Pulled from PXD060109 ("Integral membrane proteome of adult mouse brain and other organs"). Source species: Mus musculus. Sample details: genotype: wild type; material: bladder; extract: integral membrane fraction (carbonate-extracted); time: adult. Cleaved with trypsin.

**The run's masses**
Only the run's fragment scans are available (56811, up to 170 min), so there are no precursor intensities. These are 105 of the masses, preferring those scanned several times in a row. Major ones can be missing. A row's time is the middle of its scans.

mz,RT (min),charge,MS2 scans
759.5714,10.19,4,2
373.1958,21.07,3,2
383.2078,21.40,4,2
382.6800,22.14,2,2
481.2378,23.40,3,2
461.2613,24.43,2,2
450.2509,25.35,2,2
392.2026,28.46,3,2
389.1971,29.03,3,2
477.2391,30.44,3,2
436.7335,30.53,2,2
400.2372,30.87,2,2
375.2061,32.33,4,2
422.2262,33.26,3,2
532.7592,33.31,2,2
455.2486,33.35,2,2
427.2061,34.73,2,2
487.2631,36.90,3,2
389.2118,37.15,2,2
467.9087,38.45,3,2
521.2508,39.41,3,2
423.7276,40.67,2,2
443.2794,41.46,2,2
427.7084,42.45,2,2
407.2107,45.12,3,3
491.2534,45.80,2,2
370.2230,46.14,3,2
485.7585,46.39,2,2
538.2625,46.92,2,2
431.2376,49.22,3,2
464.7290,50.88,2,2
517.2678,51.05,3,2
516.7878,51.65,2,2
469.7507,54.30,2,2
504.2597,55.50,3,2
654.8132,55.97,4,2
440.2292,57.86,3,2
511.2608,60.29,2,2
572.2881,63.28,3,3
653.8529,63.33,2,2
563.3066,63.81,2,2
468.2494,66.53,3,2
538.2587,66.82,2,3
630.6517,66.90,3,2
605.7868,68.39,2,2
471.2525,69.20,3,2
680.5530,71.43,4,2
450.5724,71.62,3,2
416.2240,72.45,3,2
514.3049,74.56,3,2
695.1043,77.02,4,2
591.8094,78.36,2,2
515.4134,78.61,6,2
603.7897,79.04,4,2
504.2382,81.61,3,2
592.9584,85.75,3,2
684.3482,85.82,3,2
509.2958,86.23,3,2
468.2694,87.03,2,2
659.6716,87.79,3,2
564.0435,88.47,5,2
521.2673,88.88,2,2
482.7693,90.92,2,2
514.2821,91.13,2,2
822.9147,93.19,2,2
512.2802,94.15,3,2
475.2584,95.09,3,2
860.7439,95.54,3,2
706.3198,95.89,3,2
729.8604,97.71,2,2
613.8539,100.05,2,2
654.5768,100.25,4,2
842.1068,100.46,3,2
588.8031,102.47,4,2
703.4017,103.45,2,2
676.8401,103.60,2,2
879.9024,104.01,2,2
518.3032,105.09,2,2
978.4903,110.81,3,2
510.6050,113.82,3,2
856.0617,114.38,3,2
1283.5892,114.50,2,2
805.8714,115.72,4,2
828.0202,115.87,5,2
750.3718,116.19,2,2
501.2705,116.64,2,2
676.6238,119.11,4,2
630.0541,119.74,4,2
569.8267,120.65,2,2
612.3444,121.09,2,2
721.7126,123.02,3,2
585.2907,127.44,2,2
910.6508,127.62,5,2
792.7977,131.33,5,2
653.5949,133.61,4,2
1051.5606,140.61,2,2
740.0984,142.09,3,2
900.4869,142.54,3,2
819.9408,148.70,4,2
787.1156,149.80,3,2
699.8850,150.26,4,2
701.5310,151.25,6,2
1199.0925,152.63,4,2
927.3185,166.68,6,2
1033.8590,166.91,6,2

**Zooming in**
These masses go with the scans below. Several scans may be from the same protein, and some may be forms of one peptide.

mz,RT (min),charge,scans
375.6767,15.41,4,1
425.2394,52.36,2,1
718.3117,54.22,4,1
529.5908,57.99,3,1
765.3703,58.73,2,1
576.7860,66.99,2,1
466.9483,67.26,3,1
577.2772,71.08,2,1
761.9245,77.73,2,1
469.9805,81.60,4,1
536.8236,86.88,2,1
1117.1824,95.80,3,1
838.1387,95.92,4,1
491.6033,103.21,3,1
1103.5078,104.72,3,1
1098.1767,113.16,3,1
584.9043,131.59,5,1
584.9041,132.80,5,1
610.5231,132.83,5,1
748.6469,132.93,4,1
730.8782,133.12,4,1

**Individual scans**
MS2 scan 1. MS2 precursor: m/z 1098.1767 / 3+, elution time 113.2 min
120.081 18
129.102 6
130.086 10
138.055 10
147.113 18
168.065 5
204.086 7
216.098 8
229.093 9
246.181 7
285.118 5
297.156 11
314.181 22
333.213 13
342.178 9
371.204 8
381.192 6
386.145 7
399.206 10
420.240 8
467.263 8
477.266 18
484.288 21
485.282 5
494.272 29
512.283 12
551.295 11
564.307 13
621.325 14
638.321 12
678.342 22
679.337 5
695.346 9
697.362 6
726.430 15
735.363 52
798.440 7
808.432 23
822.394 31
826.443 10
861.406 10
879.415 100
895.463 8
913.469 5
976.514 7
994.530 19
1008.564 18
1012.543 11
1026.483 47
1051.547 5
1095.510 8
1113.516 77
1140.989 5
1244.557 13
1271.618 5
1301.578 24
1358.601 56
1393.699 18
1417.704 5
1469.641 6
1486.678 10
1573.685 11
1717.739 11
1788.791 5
Interpretation: GGGGLGLGSGLSVGGSGFSAGSSQGGMSFGSGGGSGSSVK
ID confidence: 0.99
From: Keratin, type II cytoskeletal 5 (Krt5, Q922U2) (or a close relative), a common contaminant
Peaks accounted for: y1 at 147.113 | y2 at 246.181 | y3 at 333.213 | y4 at 420.240 | y5 at 477.266 | y7 at 621.325 | y8 at 678.342 | y9 at 735.363 | y10 at 822.394 | y11 at 879.415 | y12 at 1026.483 | y13 at 1113.516 | y14 at 1244.557 | y15 at 1301.578 | y16 at 1358.601 | y18 at 1573.685 | y20 at 1717.739 | y21 at 1788.791 | y27^2+ at 1140.989 | b4 at 229.093 | b5 at 342.178 | b7 at 512.283 | b11 at 826.443 | b12 at 913.469 | b13 at 1012.543 | b18 at 1417.704 | y1-H2O at 129.102 | y1-NH3 at 130.086 | y11-H2O at 861.406 | y13-H2O at 1095.510 | y17-NH3 at 1469.641 | b6-H2O at 381.192 | b7-H2O at 494.272 | b8-H2O at 551.295 | b9-H2O at 638.321 | b10-H2O at 695.346 | b11-H2O at 808.432 | b12-H2O at 895.463 | b13-H2O at 994.530 | b14-H2O at 1051.547 | a5 at 314.181 | a7 at 484.288 | int. SQ at 216.098 | F immonium at 120.081

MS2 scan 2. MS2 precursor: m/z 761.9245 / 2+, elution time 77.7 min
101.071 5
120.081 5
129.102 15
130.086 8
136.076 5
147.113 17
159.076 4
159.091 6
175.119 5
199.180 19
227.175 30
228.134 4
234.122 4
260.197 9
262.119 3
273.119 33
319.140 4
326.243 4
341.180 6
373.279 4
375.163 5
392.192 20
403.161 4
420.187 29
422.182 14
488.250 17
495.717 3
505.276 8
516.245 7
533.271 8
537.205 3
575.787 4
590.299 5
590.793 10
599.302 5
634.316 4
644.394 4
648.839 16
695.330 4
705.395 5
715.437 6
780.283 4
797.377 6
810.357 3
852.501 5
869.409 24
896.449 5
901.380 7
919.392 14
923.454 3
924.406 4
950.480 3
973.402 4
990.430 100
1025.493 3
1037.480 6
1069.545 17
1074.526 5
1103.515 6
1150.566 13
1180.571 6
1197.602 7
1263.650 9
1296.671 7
Interpretation: ILVQGC(cam)HAAAELIK
ID confidence: 0.99
From: Beta-2-syntrophin (Sntb2, Q61235)
Peaks accounted for: y1 at 147.113 | y2 at 260.197 | y3 at 373.279 | y6 at 644.394 | y7 at 715.437 | y8 at 852.501 | y10 at 1069.545 | y11 at 1197.602 | y11^2+ at 599.302 | y12 at 1296.671 | y12^2+ at 648.839 | b2 at 227.175 | b3 at 326.243 | b9 at 950.480 | b11 at 1150.566 | b11^2+ at 575.787 | b12 at 1263.650 | y1-H2O at 129.102 | y1-NH3 at 130.086 | y11-NH3 at 1180.571 | y11-H2O^2+ at 590.299 | y11-NH3^2+ at 590.793 | a2 at 199.180 | Q immonium at 101.071
Apparently also in the isolation window: KRPDFASSGQWEVYTQSNGK (3+), giving y5 at 533.271 | y6 at 634.316 | y7 at 797.377 | y8 at 896.449 | y9 at 1025.493 | b10 at 1074.526

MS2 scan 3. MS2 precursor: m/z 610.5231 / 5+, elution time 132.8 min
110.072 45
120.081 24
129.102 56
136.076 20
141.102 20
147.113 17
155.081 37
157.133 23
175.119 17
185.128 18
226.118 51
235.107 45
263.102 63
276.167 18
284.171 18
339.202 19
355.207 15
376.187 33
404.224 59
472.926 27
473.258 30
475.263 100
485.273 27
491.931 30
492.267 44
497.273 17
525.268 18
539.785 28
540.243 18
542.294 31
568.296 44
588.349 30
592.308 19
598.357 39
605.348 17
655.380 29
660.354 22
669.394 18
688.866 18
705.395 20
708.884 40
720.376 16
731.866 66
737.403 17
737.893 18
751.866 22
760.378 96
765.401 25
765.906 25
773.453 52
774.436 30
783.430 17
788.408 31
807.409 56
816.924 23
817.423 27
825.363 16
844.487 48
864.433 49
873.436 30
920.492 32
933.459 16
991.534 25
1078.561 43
Interpretation: KVADALANAAGH(cam)LDDLPGALSALSDLHAHK
ID confidence: 0.40
Runners-up: KVADALANAAGHLD(cam)DLPGALSALSDLHAHK [0.15]; KVADALANAAGHLDD(cam)LPGALSALSDLHAHK [0.15]
Too few site-determining ions to place the modification firmly.
From: a variant or close relative of Hemoglobin subunit alpha (Hba, P01942), if the peptide is right
Peaks accounted for under the best match: y1 at 147.113 | y2 at 284.171 | y3 at 355.207 | y4 at 492.267 | y5 at 605.348 | y6 at 720.376 | y7 at 807.409 | y8 at 920.492 | y9 at 991.534 | y10 at 1078.561 | y10^2+ at 539.785 | y13^2+ at 660.354 | y14^2+ at 708.884 | y14^3+ at 472.926 | b5 at 485.273 | b6 at 598.357 | b7 at 669.394 | b8 at 783.430 | b15^2+ at 760.378 | b16^2+ at 816.924 | y1-H2O at 129.102 | b3-H2O^2+ at 141.102 | b15-NH3^2+ at 751.866 | int. PGA at 226.118 | int. LPGA at 339.202 | int. PGALSA at 497.273 | H immonium at 110.072 | y14^3+ isotope at 473.258 | b16^2+ isotope at 817.423

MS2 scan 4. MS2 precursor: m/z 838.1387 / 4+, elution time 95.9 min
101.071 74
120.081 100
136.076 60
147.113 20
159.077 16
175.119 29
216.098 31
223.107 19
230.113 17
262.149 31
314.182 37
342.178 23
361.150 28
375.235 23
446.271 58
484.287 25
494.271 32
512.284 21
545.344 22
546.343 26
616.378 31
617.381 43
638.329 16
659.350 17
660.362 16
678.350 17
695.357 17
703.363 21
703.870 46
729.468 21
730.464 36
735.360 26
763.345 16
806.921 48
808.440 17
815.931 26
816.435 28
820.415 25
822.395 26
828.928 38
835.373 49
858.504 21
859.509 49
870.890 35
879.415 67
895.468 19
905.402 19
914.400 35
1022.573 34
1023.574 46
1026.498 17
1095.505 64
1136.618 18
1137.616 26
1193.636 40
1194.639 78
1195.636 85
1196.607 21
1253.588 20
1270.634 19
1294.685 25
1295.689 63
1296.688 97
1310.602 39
Interpretation: unidentified

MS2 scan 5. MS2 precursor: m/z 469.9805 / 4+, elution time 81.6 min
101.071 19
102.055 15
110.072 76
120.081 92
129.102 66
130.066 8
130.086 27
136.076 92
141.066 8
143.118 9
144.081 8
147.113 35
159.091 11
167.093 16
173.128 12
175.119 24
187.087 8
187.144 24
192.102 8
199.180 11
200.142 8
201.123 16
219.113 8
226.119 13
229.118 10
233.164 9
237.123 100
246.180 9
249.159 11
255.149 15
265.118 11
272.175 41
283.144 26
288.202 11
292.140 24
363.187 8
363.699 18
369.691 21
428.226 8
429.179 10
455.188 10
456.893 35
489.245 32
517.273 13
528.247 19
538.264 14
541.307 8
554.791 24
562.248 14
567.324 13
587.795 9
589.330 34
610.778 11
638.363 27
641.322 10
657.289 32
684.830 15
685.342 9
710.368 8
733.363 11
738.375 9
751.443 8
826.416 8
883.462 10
Interpretation: TYFPH(cam)FDVSHGSAQVK
ID confidence: 0.85
From: Hemoglobin subunit alpha (Hba, P01942) (or a close relative)
Peaks accounted for: y1 at 147.113 | y2 at 246.180 | y6 at 589.330 | y7^2+ at 363.699 | y11^2+ at 587.795 | y12^2+ at 684.830 | y12^3+ at 456.893 | y13^2+ at 733.363 | y13^3+ at 489.245 | y14^3+ at 538.264 | b2 at 265.118 | y1-H2O at 129.102 | y1-NH3 at 130.086 | a2 at 237.123 | int. PH(cam) at 292.140 | Q immonium at 101.071 | H immonium at 110.072 | F immonium at 120.081 | Y immonium at 136.076

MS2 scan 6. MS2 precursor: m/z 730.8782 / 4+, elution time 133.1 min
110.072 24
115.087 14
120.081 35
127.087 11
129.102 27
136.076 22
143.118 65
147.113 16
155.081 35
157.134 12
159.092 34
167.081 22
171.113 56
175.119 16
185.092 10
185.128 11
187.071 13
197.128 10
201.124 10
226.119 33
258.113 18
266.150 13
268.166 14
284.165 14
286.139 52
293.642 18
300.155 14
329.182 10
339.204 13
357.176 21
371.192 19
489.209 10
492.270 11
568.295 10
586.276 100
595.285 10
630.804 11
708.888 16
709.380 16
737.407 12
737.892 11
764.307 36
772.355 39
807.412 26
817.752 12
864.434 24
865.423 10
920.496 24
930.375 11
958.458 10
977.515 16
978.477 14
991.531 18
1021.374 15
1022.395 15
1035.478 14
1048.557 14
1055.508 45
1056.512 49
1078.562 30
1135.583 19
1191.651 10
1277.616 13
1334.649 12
Interpretation: VADALANAAGH(cam)LDDLPGALSALSDLHAHK
ID confidence: 0.15
Runners-up: VADALANAAGHLD(cam)DLPGALSALSDLHAHK [0.05]; VADALANAAGHLDD(cam)LPGALSALSDLHAHK [0.05]
Too few site-determining ions to place the modification firmly.
From: a variant or close relative of Hemoglobin subunit alpha (Hba, P01942), if the peptide is right
Peaks accounted for under the best match: y1 at 147.113 | y4 at 492.270 | y7 at 807.412 | y8 at 920.496 | y9 at 991.531 | y10 at 1078.562 | y11 at 1191.651 | y14^2+ at 708.888 | y24^3+ at 817.752 | b2 at 171.113 | b3 at 286.139 | b4 at 357.176 | b18^2+ at 865.423 | y1-H2O at 129.102 | a2 at 143.118 | a4 at 329.182 | int. PGA at 226.119 | int. LPG at 268.166 | int. DAL at 300.155 | int. LPGA at 339.204 | int. ADAL at 371.192 | H immonium at 110.072

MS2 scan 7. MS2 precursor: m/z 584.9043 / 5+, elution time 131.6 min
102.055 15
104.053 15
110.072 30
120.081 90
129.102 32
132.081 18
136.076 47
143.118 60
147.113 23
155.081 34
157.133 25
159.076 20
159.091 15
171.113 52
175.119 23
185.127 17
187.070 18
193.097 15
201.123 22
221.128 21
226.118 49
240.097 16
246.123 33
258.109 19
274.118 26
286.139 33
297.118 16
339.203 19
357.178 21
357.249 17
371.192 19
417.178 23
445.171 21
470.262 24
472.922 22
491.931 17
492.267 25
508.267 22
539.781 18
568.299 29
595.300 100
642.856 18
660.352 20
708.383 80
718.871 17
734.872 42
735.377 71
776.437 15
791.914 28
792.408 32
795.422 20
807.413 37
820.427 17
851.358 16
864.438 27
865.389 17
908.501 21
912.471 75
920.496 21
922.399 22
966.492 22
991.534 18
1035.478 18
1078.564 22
Interpretation: unknown

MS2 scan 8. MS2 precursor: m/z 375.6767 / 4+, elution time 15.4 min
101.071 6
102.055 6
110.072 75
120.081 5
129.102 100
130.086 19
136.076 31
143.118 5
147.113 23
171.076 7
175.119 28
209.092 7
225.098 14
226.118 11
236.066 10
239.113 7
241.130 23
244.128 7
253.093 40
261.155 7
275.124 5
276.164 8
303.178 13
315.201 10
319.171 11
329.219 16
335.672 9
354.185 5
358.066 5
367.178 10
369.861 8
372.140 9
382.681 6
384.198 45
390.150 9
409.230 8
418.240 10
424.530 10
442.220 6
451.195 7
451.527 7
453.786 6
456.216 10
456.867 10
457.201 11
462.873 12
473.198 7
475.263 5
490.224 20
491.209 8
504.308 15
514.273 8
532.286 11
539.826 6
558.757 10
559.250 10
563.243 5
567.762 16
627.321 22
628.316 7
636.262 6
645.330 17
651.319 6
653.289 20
Interpretation: IDHHTDKYDNNK
ID confidence: 0.99
From: Coagulation factor XIII A chain (F13a1, Q8BH61)
Peaks accounted for: y1 at 147.113 | y2 at 261.155 | y4 at 490.224 | y5 at 653.289 | y9^2+ at 567.762 | y10^3+ at 424.530 | y11^3+ at 462.873 | y1-H2O at 129.102 | y1-NH3 at 130.086 | y2-NH3 at 244.128 | y4-NH3 at 473.198 | y5-NH3 at 636.262 | y6-NH3^2+ at 382.681 | y9-H2O^2+ at 558.757 | y9-NH3^2+ at 559.250 | int. DHH at 390.150 | H immonium at 110.072 | Y immonium at 136.076

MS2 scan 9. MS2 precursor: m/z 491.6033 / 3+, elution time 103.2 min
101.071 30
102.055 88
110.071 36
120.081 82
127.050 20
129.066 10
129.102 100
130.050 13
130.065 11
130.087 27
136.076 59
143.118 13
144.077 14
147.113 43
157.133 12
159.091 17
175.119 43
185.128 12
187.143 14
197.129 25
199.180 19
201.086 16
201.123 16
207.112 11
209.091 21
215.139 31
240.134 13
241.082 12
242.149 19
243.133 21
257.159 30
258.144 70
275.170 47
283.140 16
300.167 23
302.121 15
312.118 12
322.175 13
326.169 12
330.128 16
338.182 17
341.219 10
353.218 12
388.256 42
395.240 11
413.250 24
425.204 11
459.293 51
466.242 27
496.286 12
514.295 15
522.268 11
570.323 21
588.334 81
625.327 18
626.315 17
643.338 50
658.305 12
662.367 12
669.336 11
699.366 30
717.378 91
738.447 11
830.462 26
Interpretation: (cam)-NKLTELEEALQK
ID confidence: 0.50
Runners-up: NK(cam)LTELEEALQK [0.25]
Too few site-determining ions to place the modification firmly.
From: Keratin, type II cytoskeletal 5 (Krt5, Q922U2) (or a close relative), a common contaminant, if the peptide is right
Peaks accounted for under the best match: y1 at 147.113 | y2 at 275.170 | y3 at 388.256 | y4 at 459.293 | y5 at 588.334 | y6 at 717.378 | y7 at 830.462 | b2 at 300.167 | b3 at 413.250 | b4 at 514.295 | b5 at 643.338 | b5^2+ at 322.175 | y1-H2O at 129.102 | y1-NH3 at 130.087 | y2-H2O at 257.159 | y2-NH3 at 258.144 | y5-H2O at 570.323 | y6-H2O at 699.366 | y9-NH3^2+ at 522.268 | b2-NH3 at 283.140 | b3-H2O at 395.240 | b4-H2O at 496.286 | b5-H2O at 625.327 | b5-NH3 at 626.315 | a1 at 144.077 | int. AL-CO at 157.133 | int. AL at 185.128 | int. LT-CO at 187.143 | int. LT-H2O at 197.129 | int. EA at 201.086 | int. LT at 215.139 | int. LQ at 242.149 | int. EL at 243.133 | int. EEA-H2O at 312.118 | int. EEA at 330.128 | Q immonium at 101.071 | E immonium at 102.055

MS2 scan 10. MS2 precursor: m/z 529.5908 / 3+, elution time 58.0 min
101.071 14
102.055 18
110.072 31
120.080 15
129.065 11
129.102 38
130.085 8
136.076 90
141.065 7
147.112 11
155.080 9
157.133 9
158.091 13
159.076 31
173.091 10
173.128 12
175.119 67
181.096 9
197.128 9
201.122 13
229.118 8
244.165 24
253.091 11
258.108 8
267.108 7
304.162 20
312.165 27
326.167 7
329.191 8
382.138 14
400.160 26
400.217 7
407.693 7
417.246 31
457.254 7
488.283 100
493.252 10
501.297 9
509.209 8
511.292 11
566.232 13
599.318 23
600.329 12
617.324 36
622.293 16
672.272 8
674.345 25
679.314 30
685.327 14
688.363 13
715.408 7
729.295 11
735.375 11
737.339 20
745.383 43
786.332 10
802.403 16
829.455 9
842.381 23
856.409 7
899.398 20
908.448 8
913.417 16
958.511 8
Interpretation: IGGHGAE(cam)YGAEALER
ID confidence: 0.60
Runners-up: IGGH(cam)GAEYGAEALER [0.10]
Too few site-determining ions to place the modification firmly.
From: Hemoglobin subunit alpha (Hba, P01942) (or a close relative), if the peptide is right
Peaks accounted for under the best match: y1 at 175.119 | y2 at 304.162 | y3 at 417.246 | y4 at 488.283 | y5 at 617.324 | y6 at 688.363 | y7 at 745.383 | y8 at 908.448 | y14^2+ at 737.339 | b6 at 493.252 | b7 at 679.314 | b8 at 842.381 | b9 at 899.398 | y1-NH3 at 158.091 | y3-NH3 at 400.217 | y5-H2O at 599.318 | int. GA-CO at 101.071 | int. GA at 129.065 | int. AE(cam) at 258.108 | E immonium at 102.055 | H immonium at 110.072 | Y immonium at 136.076

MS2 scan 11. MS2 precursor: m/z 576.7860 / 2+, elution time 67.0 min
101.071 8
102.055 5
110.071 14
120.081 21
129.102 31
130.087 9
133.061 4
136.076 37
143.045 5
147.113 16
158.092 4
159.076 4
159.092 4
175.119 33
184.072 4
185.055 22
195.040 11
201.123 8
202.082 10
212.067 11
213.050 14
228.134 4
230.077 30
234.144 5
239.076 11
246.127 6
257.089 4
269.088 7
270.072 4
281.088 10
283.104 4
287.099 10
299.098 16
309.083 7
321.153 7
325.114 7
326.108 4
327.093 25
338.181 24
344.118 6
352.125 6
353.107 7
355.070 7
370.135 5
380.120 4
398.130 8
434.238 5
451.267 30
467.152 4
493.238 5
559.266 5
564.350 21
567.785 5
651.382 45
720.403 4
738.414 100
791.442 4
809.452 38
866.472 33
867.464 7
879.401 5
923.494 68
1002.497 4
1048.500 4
Interpretation: DNGGASSILYR
ID confidence: 0.99
From: Beta-2-syntrophin (Sntb2, Q61235)
Peaks accounted for: y1 at 175.119 | y2 at 338.181 | y3 at 451.267 | y4 at 564.350 | y5 at 651.382 | y6 at 738.414 | y7 at 809.452 | y8 at 866.472 | y9 at 923.494 | b2 at 230.077 | b3 at 287.099 | b4 at 344.118 | y1-NH3 at 158.092 | y2-NH3 at 321.153 | y3-NH3 at 434.238 | y6-H2O at 720.403 | y7-H2O at 791.442 | b2-H2O at 212.067 | b2-NH3 at 213.050 | b3-H2O at 269.088 | b3-NH3 at 270.072 | b4-H2O at 326.108 | b4-NH3 at 327.093 | b5-NH3 at 398.130 | a2 at 202.082 | precursor-H2O^2+ at 567.785 | int. AS at 159.076 | int. SI at 201.123 | Y immonium at 136.076

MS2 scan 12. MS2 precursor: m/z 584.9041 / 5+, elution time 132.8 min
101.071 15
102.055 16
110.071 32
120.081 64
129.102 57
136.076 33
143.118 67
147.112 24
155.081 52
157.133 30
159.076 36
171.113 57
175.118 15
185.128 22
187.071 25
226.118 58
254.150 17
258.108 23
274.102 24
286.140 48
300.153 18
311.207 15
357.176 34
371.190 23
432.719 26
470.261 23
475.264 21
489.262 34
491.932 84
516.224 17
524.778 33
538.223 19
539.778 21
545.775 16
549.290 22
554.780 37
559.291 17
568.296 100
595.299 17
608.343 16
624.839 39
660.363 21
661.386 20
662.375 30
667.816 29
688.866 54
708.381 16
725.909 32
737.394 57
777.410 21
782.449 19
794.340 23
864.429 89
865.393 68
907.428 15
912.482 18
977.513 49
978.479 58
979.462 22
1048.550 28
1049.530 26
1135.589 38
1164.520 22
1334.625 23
Interpretation: VADALANAAGHLDDLPGALSALSDLHAH(cam)K
ID confidence: 0.35
Runners-up: VADALANAAGHLDDLPGALSALSDLH(cam)AHK [0.35]
Too few site-determining ions to place the modification firmly.
From: a variant or close relative of Hemoglobin subunit alpha (Hba, P01942), if the peptide is right
Peaks accounted for under the best match: y1 at 147.112 | y4 at 549.290 | y5 at 662.375 | y6 at 777.410 | y7 at 864.429 | y7^2+ at 432.719 | y8 at 977.513 | y8^2+ at 489.262 | y9 at 1048.550 | y9^2+ at 524.778 | y10 at 1135.589 | y10^2+ at 568.296 | y11^2+ at 624.839 | y12^2+ at 660.363 | y13^2+ at 688.866 | y14^2+ at 737.394 | y14^3+ at 491.932 | b2 at 171.113 | b3 at 286.140 | b4 at 357.176 | b5 at 470.261 | b14 at 1334.625 | b14^2+ at 667.816 | y1-H2O at 129.102 | y10-H2O^2+ at 559.291 | a2 at 143.118 | int. PG at 155.081 | int. AL-CO at 157.133 | int. SA at 159.076 | int. AL at 185.128 | int. AD at 187.071 | int. PGA at 226.118 | int. ADA at 258.108 | int. DAL at 300.153 | int. ADAL at 371.190 | H immonium at 110.071

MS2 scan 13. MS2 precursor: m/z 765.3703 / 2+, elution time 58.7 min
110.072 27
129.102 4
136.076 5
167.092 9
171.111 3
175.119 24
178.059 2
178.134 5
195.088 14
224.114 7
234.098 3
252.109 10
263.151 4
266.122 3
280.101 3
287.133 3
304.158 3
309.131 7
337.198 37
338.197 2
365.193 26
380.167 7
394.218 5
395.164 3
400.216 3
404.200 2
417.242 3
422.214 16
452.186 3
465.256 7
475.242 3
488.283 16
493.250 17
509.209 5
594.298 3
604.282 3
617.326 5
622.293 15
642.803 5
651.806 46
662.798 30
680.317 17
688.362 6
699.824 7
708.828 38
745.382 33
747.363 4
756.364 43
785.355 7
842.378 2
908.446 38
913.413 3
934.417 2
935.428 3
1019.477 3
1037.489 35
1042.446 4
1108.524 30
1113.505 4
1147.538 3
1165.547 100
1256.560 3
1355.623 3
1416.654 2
Interpretation: IGGHGAEYGAEALER
ID confidence: 0.99
From: Hemoglobin subunit alpha (Hba, P01942) (or a close relative)
Peaks accounted for: y1 at 175.119 | y2 at 304.158 | y3 at 417.242 | y4 at 488.283 | y5 at 617.326 | y6 at 688.362 | y7 at 745.382 | y8 at 908.446 | y9 at 1037.489 | y10 at 1108.524 | y11 at 1165.547 | y12^2+ at 651.806 | y13^2+ at 680.317 | y14 at 1416.654 | y14^2+ at 708.828 | b2 at 171.111 | b4 at 365.193 | b5 at 422.214 | b6 at 493.250 | b7 at 622.293 | b8 at 785.355 | b9 at 842.378 | b10 at 913.413 | b12 at 1113.505 | b14 at 1355.623 | y2-NH3 at 287.133 | y3-NH3 at 400.216 | y9-H2O at 1019.477 | y11-H2O at 1147.538 | y12-H2O^2+ at 642.803 | y14-H2O^2+ at 699.824 | b5-H2O at 404.200 | b6-H2O at 475.242 | b7-H2O at 604.282 | a4 at 337.198 | a5 at 394.218 | a6 at 465.256 | a7 at 594.298 | precursor-H2O^2+ at 756.364 | int. GH-CO at 167.092 | int. GH at 195.088 | int. GGH at 252.109 | int. HGA at 266.122 | int. GGHG at 309.131 | int. HGAE at 395.164 | H immonium at 110.072 | Y immonium at 136.076

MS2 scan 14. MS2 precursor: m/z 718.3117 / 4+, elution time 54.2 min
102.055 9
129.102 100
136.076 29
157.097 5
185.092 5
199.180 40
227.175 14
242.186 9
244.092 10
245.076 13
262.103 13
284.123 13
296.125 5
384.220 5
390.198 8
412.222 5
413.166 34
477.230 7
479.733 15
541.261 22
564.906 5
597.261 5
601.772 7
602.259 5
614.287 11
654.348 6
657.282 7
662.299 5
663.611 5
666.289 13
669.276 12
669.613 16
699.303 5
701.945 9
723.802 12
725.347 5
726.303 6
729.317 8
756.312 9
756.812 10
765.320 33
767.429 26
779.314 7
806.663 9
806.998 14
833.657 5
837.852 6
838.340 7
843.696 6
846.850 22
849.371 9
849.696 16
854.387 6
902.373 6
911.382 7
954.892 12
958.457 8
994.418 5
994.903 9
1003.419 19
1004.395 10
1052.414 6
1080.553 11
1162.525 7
Interpretation: no confident match

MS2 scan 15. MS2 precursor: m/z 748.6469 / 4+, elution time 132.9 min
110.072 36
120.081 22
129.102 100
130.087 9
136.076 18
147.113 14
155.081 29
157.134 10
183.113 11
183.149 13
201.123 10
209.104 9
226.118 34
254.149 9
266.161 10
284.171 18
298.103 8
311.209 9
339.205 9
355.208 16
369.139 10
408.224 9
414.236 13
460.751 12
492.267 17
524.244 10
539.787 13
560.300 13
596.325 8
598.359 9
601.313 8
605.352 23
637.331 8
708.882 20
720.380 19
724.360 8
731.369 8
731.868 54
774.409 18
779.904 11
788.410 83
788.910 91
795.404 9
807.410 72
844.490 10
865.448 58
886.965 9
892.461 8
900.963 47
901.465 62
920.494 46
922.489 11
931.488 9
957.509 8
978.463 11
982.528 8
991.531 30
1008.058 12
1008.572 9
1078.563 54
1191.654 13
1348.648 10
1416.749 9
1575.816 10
Interpretation: KVADALANAAGHLDDLPGALSALSDLHAHK
ID confidence: 0.99
From: a variant or close relative of Hemoglobin subunit alpha (Hba, P01942)
Peaks accounted for: y1 at 147.113 | y2 at 284.171 | y3 at 355.208 | y4 at 492.267 | y5 at 605.352 | y6 at 720.380 | y7 at 807.410 | y8 at 920.494 | y8^2+ at 460.751 | y9 at 991.531 | y10 at 1078.563 | y10^2+ at 539.787 | y11 at 1191.654 | y11^2+ at 596.325 | y14 at 1416.749 | y14^2+ at 708.882 | b4 at 414.236 | b6 at 598.359 | b11 at 982.528 | b12^2+ at 560.300 | b15^2+ at 731.868 | b16 at 1575.816 | b16^2+ at 788.410 | b18^2+ at 865.448 | b19^2+ at 900.963 | b20^2+ at 957.509 | y1-H2O at 129.102 | y1-NH3 at 130.087 | y2-H2O at 266.161 | b16-NH3^2+ at 779.904 | b19-NH3^2+ at 892.461 | int. PG at 155.081 | int. LS-H2O at 183.113 | int. LS at 201.123 | int. HA at 209.104 | int. PGA at 226.118 | int. LPGA at 339.205 | H immonium at 110.072 | b16^2+ isotope at 788.910 | b19^2+ isotope at 901.465

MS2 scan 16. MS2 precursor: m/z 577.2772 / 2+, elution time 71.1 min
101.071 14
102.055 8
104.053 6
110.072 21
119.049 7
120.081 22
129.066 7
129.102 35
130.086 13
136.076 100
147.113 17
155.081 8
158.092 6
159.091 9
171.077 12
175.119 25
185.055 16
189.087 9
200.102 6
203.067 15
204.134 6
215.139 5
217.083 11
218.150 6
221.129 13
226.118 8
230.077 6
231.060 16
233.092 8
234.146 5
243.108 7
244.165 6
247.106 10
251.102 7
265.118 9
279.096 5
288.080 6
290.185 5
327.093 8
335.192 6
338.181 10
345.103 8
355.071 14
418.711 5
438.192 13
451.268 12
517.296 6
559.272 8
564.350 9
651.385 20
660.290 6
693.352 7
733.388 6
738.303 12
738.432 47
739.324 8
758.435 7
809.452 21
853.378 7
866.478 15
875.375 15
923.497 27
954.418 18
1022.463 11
Compared with scan 11, this peptide measures about 0.98 Da heavier. Shared peaks include that scan's y1, y2, y3, y4, y5, y7, y8 and y9. Shifted by that mass: that scan's b2 to 231.060, b3 to 288.080, b4 to 345.103.
Interpretation: DN(deam)GGASSILYR
ID confidence: 0.95
From: Beta-2-syntrophin (Sntb2, Q61235)
Peaks accounted for: y1 at 175.119 | y2 at 338.181 | y3 at 451.268 | y4 at 564.350 | y5 at 651.385 | y7 at 809.452 | y8 at 866.478 | y9 at 923.497 | b2 at 231.060 | b3 at 288.080 | b4 at 345.103 | y1-NH3 at 158.092 | b4-H2O at 327.093 | a2 at 203.067 | int. N(deam)GG at 230.077 | Y immonium at 136.076

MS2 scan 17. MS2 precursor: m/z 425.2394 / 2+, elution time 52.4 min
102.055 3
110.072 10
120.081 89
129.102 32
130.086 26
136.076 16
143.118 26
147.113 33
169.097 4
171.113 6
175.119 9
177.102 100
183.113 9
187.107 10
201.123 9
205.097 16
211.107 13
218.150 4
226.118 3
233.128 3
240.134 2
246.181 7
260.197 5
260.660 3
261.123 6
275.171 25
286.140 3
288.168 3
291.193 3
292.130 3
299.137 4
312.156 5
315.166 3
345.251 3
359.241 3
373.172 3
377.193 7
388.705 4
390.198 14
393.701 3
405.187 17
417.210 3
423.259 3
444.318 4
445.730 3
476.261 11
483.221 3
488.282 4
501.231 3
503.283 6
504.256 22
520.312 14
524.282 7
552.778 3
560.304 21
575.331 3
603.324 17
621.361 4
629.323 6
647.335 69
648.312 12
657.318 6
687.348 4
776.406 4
Interpretation: EVTPYIK
ID confidence: 0.95
From: Beta-2-syntrophin (Sntb2, Q61235)
Peaks accounted for: y1 at 147.113 | y2 at 260.197 | y3 at 423.259 | y4 at 520.312 | y4^2+ at 260.660 | y5 at 621.361 | y1-H2O at 129.102 | y1-NH3 at 130.086 | y4-NH3 at 503.283 | b2-H2O at 211.107 | b3-H2O at 312.156 | a1 at 102.055 | a2 at 201.123 | Y immonium at 136.076
Apparently also in the isolation window: GFSGLDGAK (2+), giving b2 at 205.097 | y2 at 218.150 | y3 at 275.171 | b3 at 292.130 | y4 at 390.198 | y6 at 560.304 | y7 at 647.335

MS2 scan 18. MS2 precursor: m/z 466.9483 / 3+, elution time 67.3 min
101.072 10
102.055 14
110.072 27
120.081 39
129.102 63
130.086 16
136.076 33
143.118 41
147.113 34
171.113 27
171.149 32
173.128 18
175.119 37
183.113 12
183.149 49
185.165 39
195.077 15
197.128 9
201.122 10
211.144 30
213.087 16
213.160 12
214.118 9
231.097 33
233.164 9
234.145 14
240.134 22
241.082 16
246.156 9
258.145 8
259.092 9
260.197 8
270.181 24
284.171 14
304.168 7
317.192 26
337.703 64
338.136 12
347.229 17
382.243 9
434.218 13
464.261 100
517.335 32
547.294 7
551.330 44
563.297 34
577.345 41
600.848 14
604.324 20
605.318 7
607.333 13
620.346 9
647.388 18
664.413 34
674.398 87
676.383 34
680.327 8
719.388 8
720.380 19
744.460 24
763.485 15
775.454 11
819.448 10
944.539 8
Interpretation: VVKQEAGGLGISIK
ID confidence: 0.99
From: Beta-2-syntrophin (Sntb2, Q61235)
Peaks accounted for: y1 at 147.113 | y2 at 260.197 | y3 at 347.229 | y5 at 517.335 | y8 at 744.460 | y10 at 944.539 | y12^2+ at 600.848 | y1-H2O at 129.102 | y1-NH3 at 130.086 | y10-NH3^2+ at 464.261 | a2 at 171.149 | Q immonium at 101.072 | E immonium at 102.055

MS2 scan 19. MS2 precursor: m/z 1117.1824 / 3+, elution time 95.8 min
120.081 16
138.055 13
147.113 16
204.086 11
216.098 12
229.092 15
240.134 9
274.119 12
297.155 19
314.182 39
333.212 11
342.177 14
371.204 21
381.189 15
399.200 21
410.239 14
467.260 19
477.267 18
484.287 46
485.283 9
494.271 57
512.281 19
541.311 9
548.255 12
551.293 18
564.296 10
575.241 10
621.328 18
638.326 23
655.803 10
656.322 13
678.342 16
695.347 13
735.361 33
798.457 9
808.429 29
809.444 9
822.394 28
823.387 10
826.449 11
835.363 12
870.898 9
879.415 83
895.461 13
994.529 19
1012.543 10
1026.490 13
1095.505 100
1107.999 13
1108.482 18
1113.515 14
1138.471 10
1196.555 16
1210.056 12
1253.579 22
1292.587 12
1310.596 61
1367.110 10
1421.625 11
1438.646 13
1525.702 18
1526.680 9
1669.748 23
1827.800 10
Interpretation: unidentified

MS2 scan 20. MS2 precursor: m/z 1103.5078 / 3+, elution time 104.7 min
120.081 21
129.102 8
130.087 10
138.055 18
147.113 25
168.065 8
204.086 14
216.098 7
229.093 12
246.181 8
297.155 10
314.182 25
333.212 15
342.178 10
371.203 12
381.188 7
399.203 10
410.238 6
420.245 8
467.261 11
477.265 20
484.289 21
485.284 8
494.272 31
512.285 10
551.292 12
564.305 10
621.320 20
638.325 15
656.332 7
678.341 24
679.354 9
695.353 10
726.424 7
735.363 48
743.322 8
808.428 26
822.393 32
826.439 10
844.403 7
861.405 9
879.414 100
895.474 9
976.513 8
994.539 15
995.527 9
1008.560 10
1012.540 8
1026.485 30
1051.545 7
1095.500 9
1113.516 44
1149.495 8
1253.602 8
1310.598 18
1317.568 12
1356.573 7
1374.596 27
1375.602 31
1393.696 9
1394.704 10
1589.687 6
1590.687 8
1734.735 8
Against scan 1, the neutral mass is about 15.99 Da heavier. Shared peaks include scan 1's y5, y7, y8, y9, y10, y11, y12 and y13. Moved by the same mass: scan 1's y15 to 1317.568, y16 to 1374.596, y18 to 1589.687.
Interpretation: GGGGLGLGSGLSVGGSGFSAGSSQGGM(ox)SFGSGGGSGSSVK
ID confidence: 0.99
From: Keratin, type II cytoskeletal 5 (Krt5, Q922U2) (or a close relative), a common contaminant
Peaks accounted for: y1 at 147.113 | y2 at 246.181 | y3 at 333.212 | y4 at 420.245 | y5 at 477.265 | y6 at 564.305 | y7 at 621.320 | y8 at 678.341 | y9 at 735.363 | y10 at 822.393 | y11 at 879.414 | y12 at 1026.485 | y13 at 1113.516 | y15 at 1317.568 | y16 at 1374.596 | y18 at 1589.687 | b4 at 229.093 | b5 at 342.178 | b6 at 399.203 | b7 at 512.285 | b9 at 656.332 | b11 at 826.439 | b13 at 1012.540 | y1-H2O at 129.102 | y1-NH3 at 130.087 | y11-H2O at 861.405 | y13-H2O at 1095.500 | y16-CH4SO at 1310.598 | y16-H2O at 1356.573 | y17-NH3^2+ at 743.322 | b6-H2O at 381.188 | b7-H2O at 494.272 | b8-H2O at 551.292 | b9-H2O at 638.325 | b10-H2O at 695.353 | b11-H2O at 808.428 | b13-H2O at 994.539 | b14-H2O at 1051.545 | a5 at 314.182 | a6 at 371.203 | a7 at 484.289 | int. SQ at 216.098 | F immonium at 120.081 | y16 isotope at 1375.602 | y18 isotope at 1590.687

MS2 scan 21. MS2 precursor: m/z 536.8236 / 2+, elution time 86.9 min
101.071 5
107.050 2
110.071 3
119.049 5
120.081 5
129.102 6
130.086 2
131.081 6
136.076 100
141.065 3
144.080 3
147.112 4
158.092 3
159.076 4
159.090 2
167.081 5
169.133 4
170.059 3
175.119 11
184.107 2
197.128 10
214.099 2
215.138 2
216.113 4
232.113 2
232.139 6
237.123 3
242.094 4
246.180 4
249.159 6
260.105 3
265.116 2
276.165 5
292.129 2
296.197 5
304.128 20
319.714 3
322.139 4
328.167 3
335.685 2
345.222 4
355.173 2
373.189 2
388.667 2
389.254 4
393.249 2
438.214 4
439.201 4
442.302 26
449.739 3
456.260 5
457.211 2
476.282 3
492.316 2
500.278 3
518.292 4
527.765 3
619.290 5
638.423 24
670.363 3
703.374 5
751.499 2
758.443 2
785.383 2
Interpretation: GTYIPVPVVK
ID confidence: 0.99
From: Coagulation factor XIII A chain (F13a1, Q8BH61)
Peaks accounted for: y1 at 147.112 | y2 at 246.180 | y4 at 442.302 | y6 at 638.423 | y6^2+ at 319.714 | y7 at 751.499 | b2 at 159.076 | b3 at 322.139 | y1-H2O at 129.102 | y1-NH3 at 130.086 | b2-H2O at 141.065 | b3-H2O at 304.128 | a2 at 131.081 | int. PV-CO at 169.133 | int. PV at 197.128 | int. TY-CO at 237.123 | int. TY at 265.116 | int. VPV at 296.197 | int. PVPV at 393.249 | int. PVPVV at 492.316 | Y immonium at 136.076

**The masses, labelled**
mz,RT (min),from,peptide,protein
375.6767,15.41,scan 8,IDHHTDKYDNNK,F13a1
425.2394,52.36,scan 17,EVTPYIK,Sntb2
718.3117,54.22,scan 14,unknown,-
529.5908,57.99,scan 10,IGGHGAE(cam)YGAEALER (uncertain),"Hba (or a close relative), if the peptide is right"
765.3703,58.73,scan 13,IGGHGAEYGAEALER,Hba (or a close relative)
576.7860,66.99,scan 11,DNGGASSILYR,Sntb2
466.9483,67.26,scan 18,VVKQEAGGLGISIK,Sntb2
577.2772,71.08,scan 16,DN(deam)GGASSILYR,Sntb2
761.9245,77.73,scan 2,ILVQGC(cam)HAAAELIK,Sntb2
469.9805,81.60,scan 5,TYFPH(cam)FDVSHGSAQVK,Hba (or a close relative)
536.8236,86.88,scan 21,GTYIPVPVVK,F13a1
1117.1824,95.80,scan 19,unknown,-
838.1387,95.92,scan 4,unknown,-
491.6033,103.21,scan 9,(cam)-NKLTELEEALQK (only a guess),"Krt5 (or a close relative), a contaminant, if the peptide is right"
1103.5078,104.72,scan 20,GGGGLGLGSGLSVGGSGFSAGSSQGGM(ox)SFGSGGGSGSSVK,"Krt5 (or a close relative), a contaminant"
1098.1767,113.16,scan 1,GGGGLGLGSGLSVGGSGFSAGSSQGGMSFGSGGGSGSSVK,"Krt5 (or a close relative), a contaminant"
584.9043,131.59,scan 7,unknown,-
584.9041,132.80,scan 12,VADALANAAGHLDDLPGALSALSDLHAH(cam)K (only a guess),"a variant or close relative of Hba, if the peptide is right"
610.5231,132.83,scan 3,KVADALANAAGH(cam)LDDLPGALSALSDLHAHK (only a guess),"a variant or close relative of Hba, if the peptide is right"
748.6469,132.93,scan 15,KVADALANAAGHLDDLPGALSALSDLHAHK,a variant or close relative of Hba
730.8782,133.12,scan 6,VADALANAAGH(cam)LDDLPGALSALSDLHAHK (only a guess),"a variant or close relative of Hba, if the peptide is right"

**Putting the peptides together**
- Scans 2, 11, 16, 17 and 18: 4 peptides of Beta-2-syntrophin (Sntb2, Q61235). These scans cover residues 98-111, 179-185, 411-424 and 452-462 of its 520 residues.
- Scans 5, 13 and 15: 3 peptides of Hemoglobin subunit alpha (Hba, P01942) or of its close relatives. Scans 3, 6, 10 and 12 may belong here too.
- Scans 8 and 21: 2 peptides of Coagulation factor XIII A chain (F13a1, Q8BH61). These scans cover residues 63-74 and 115-124 of its 732 residues.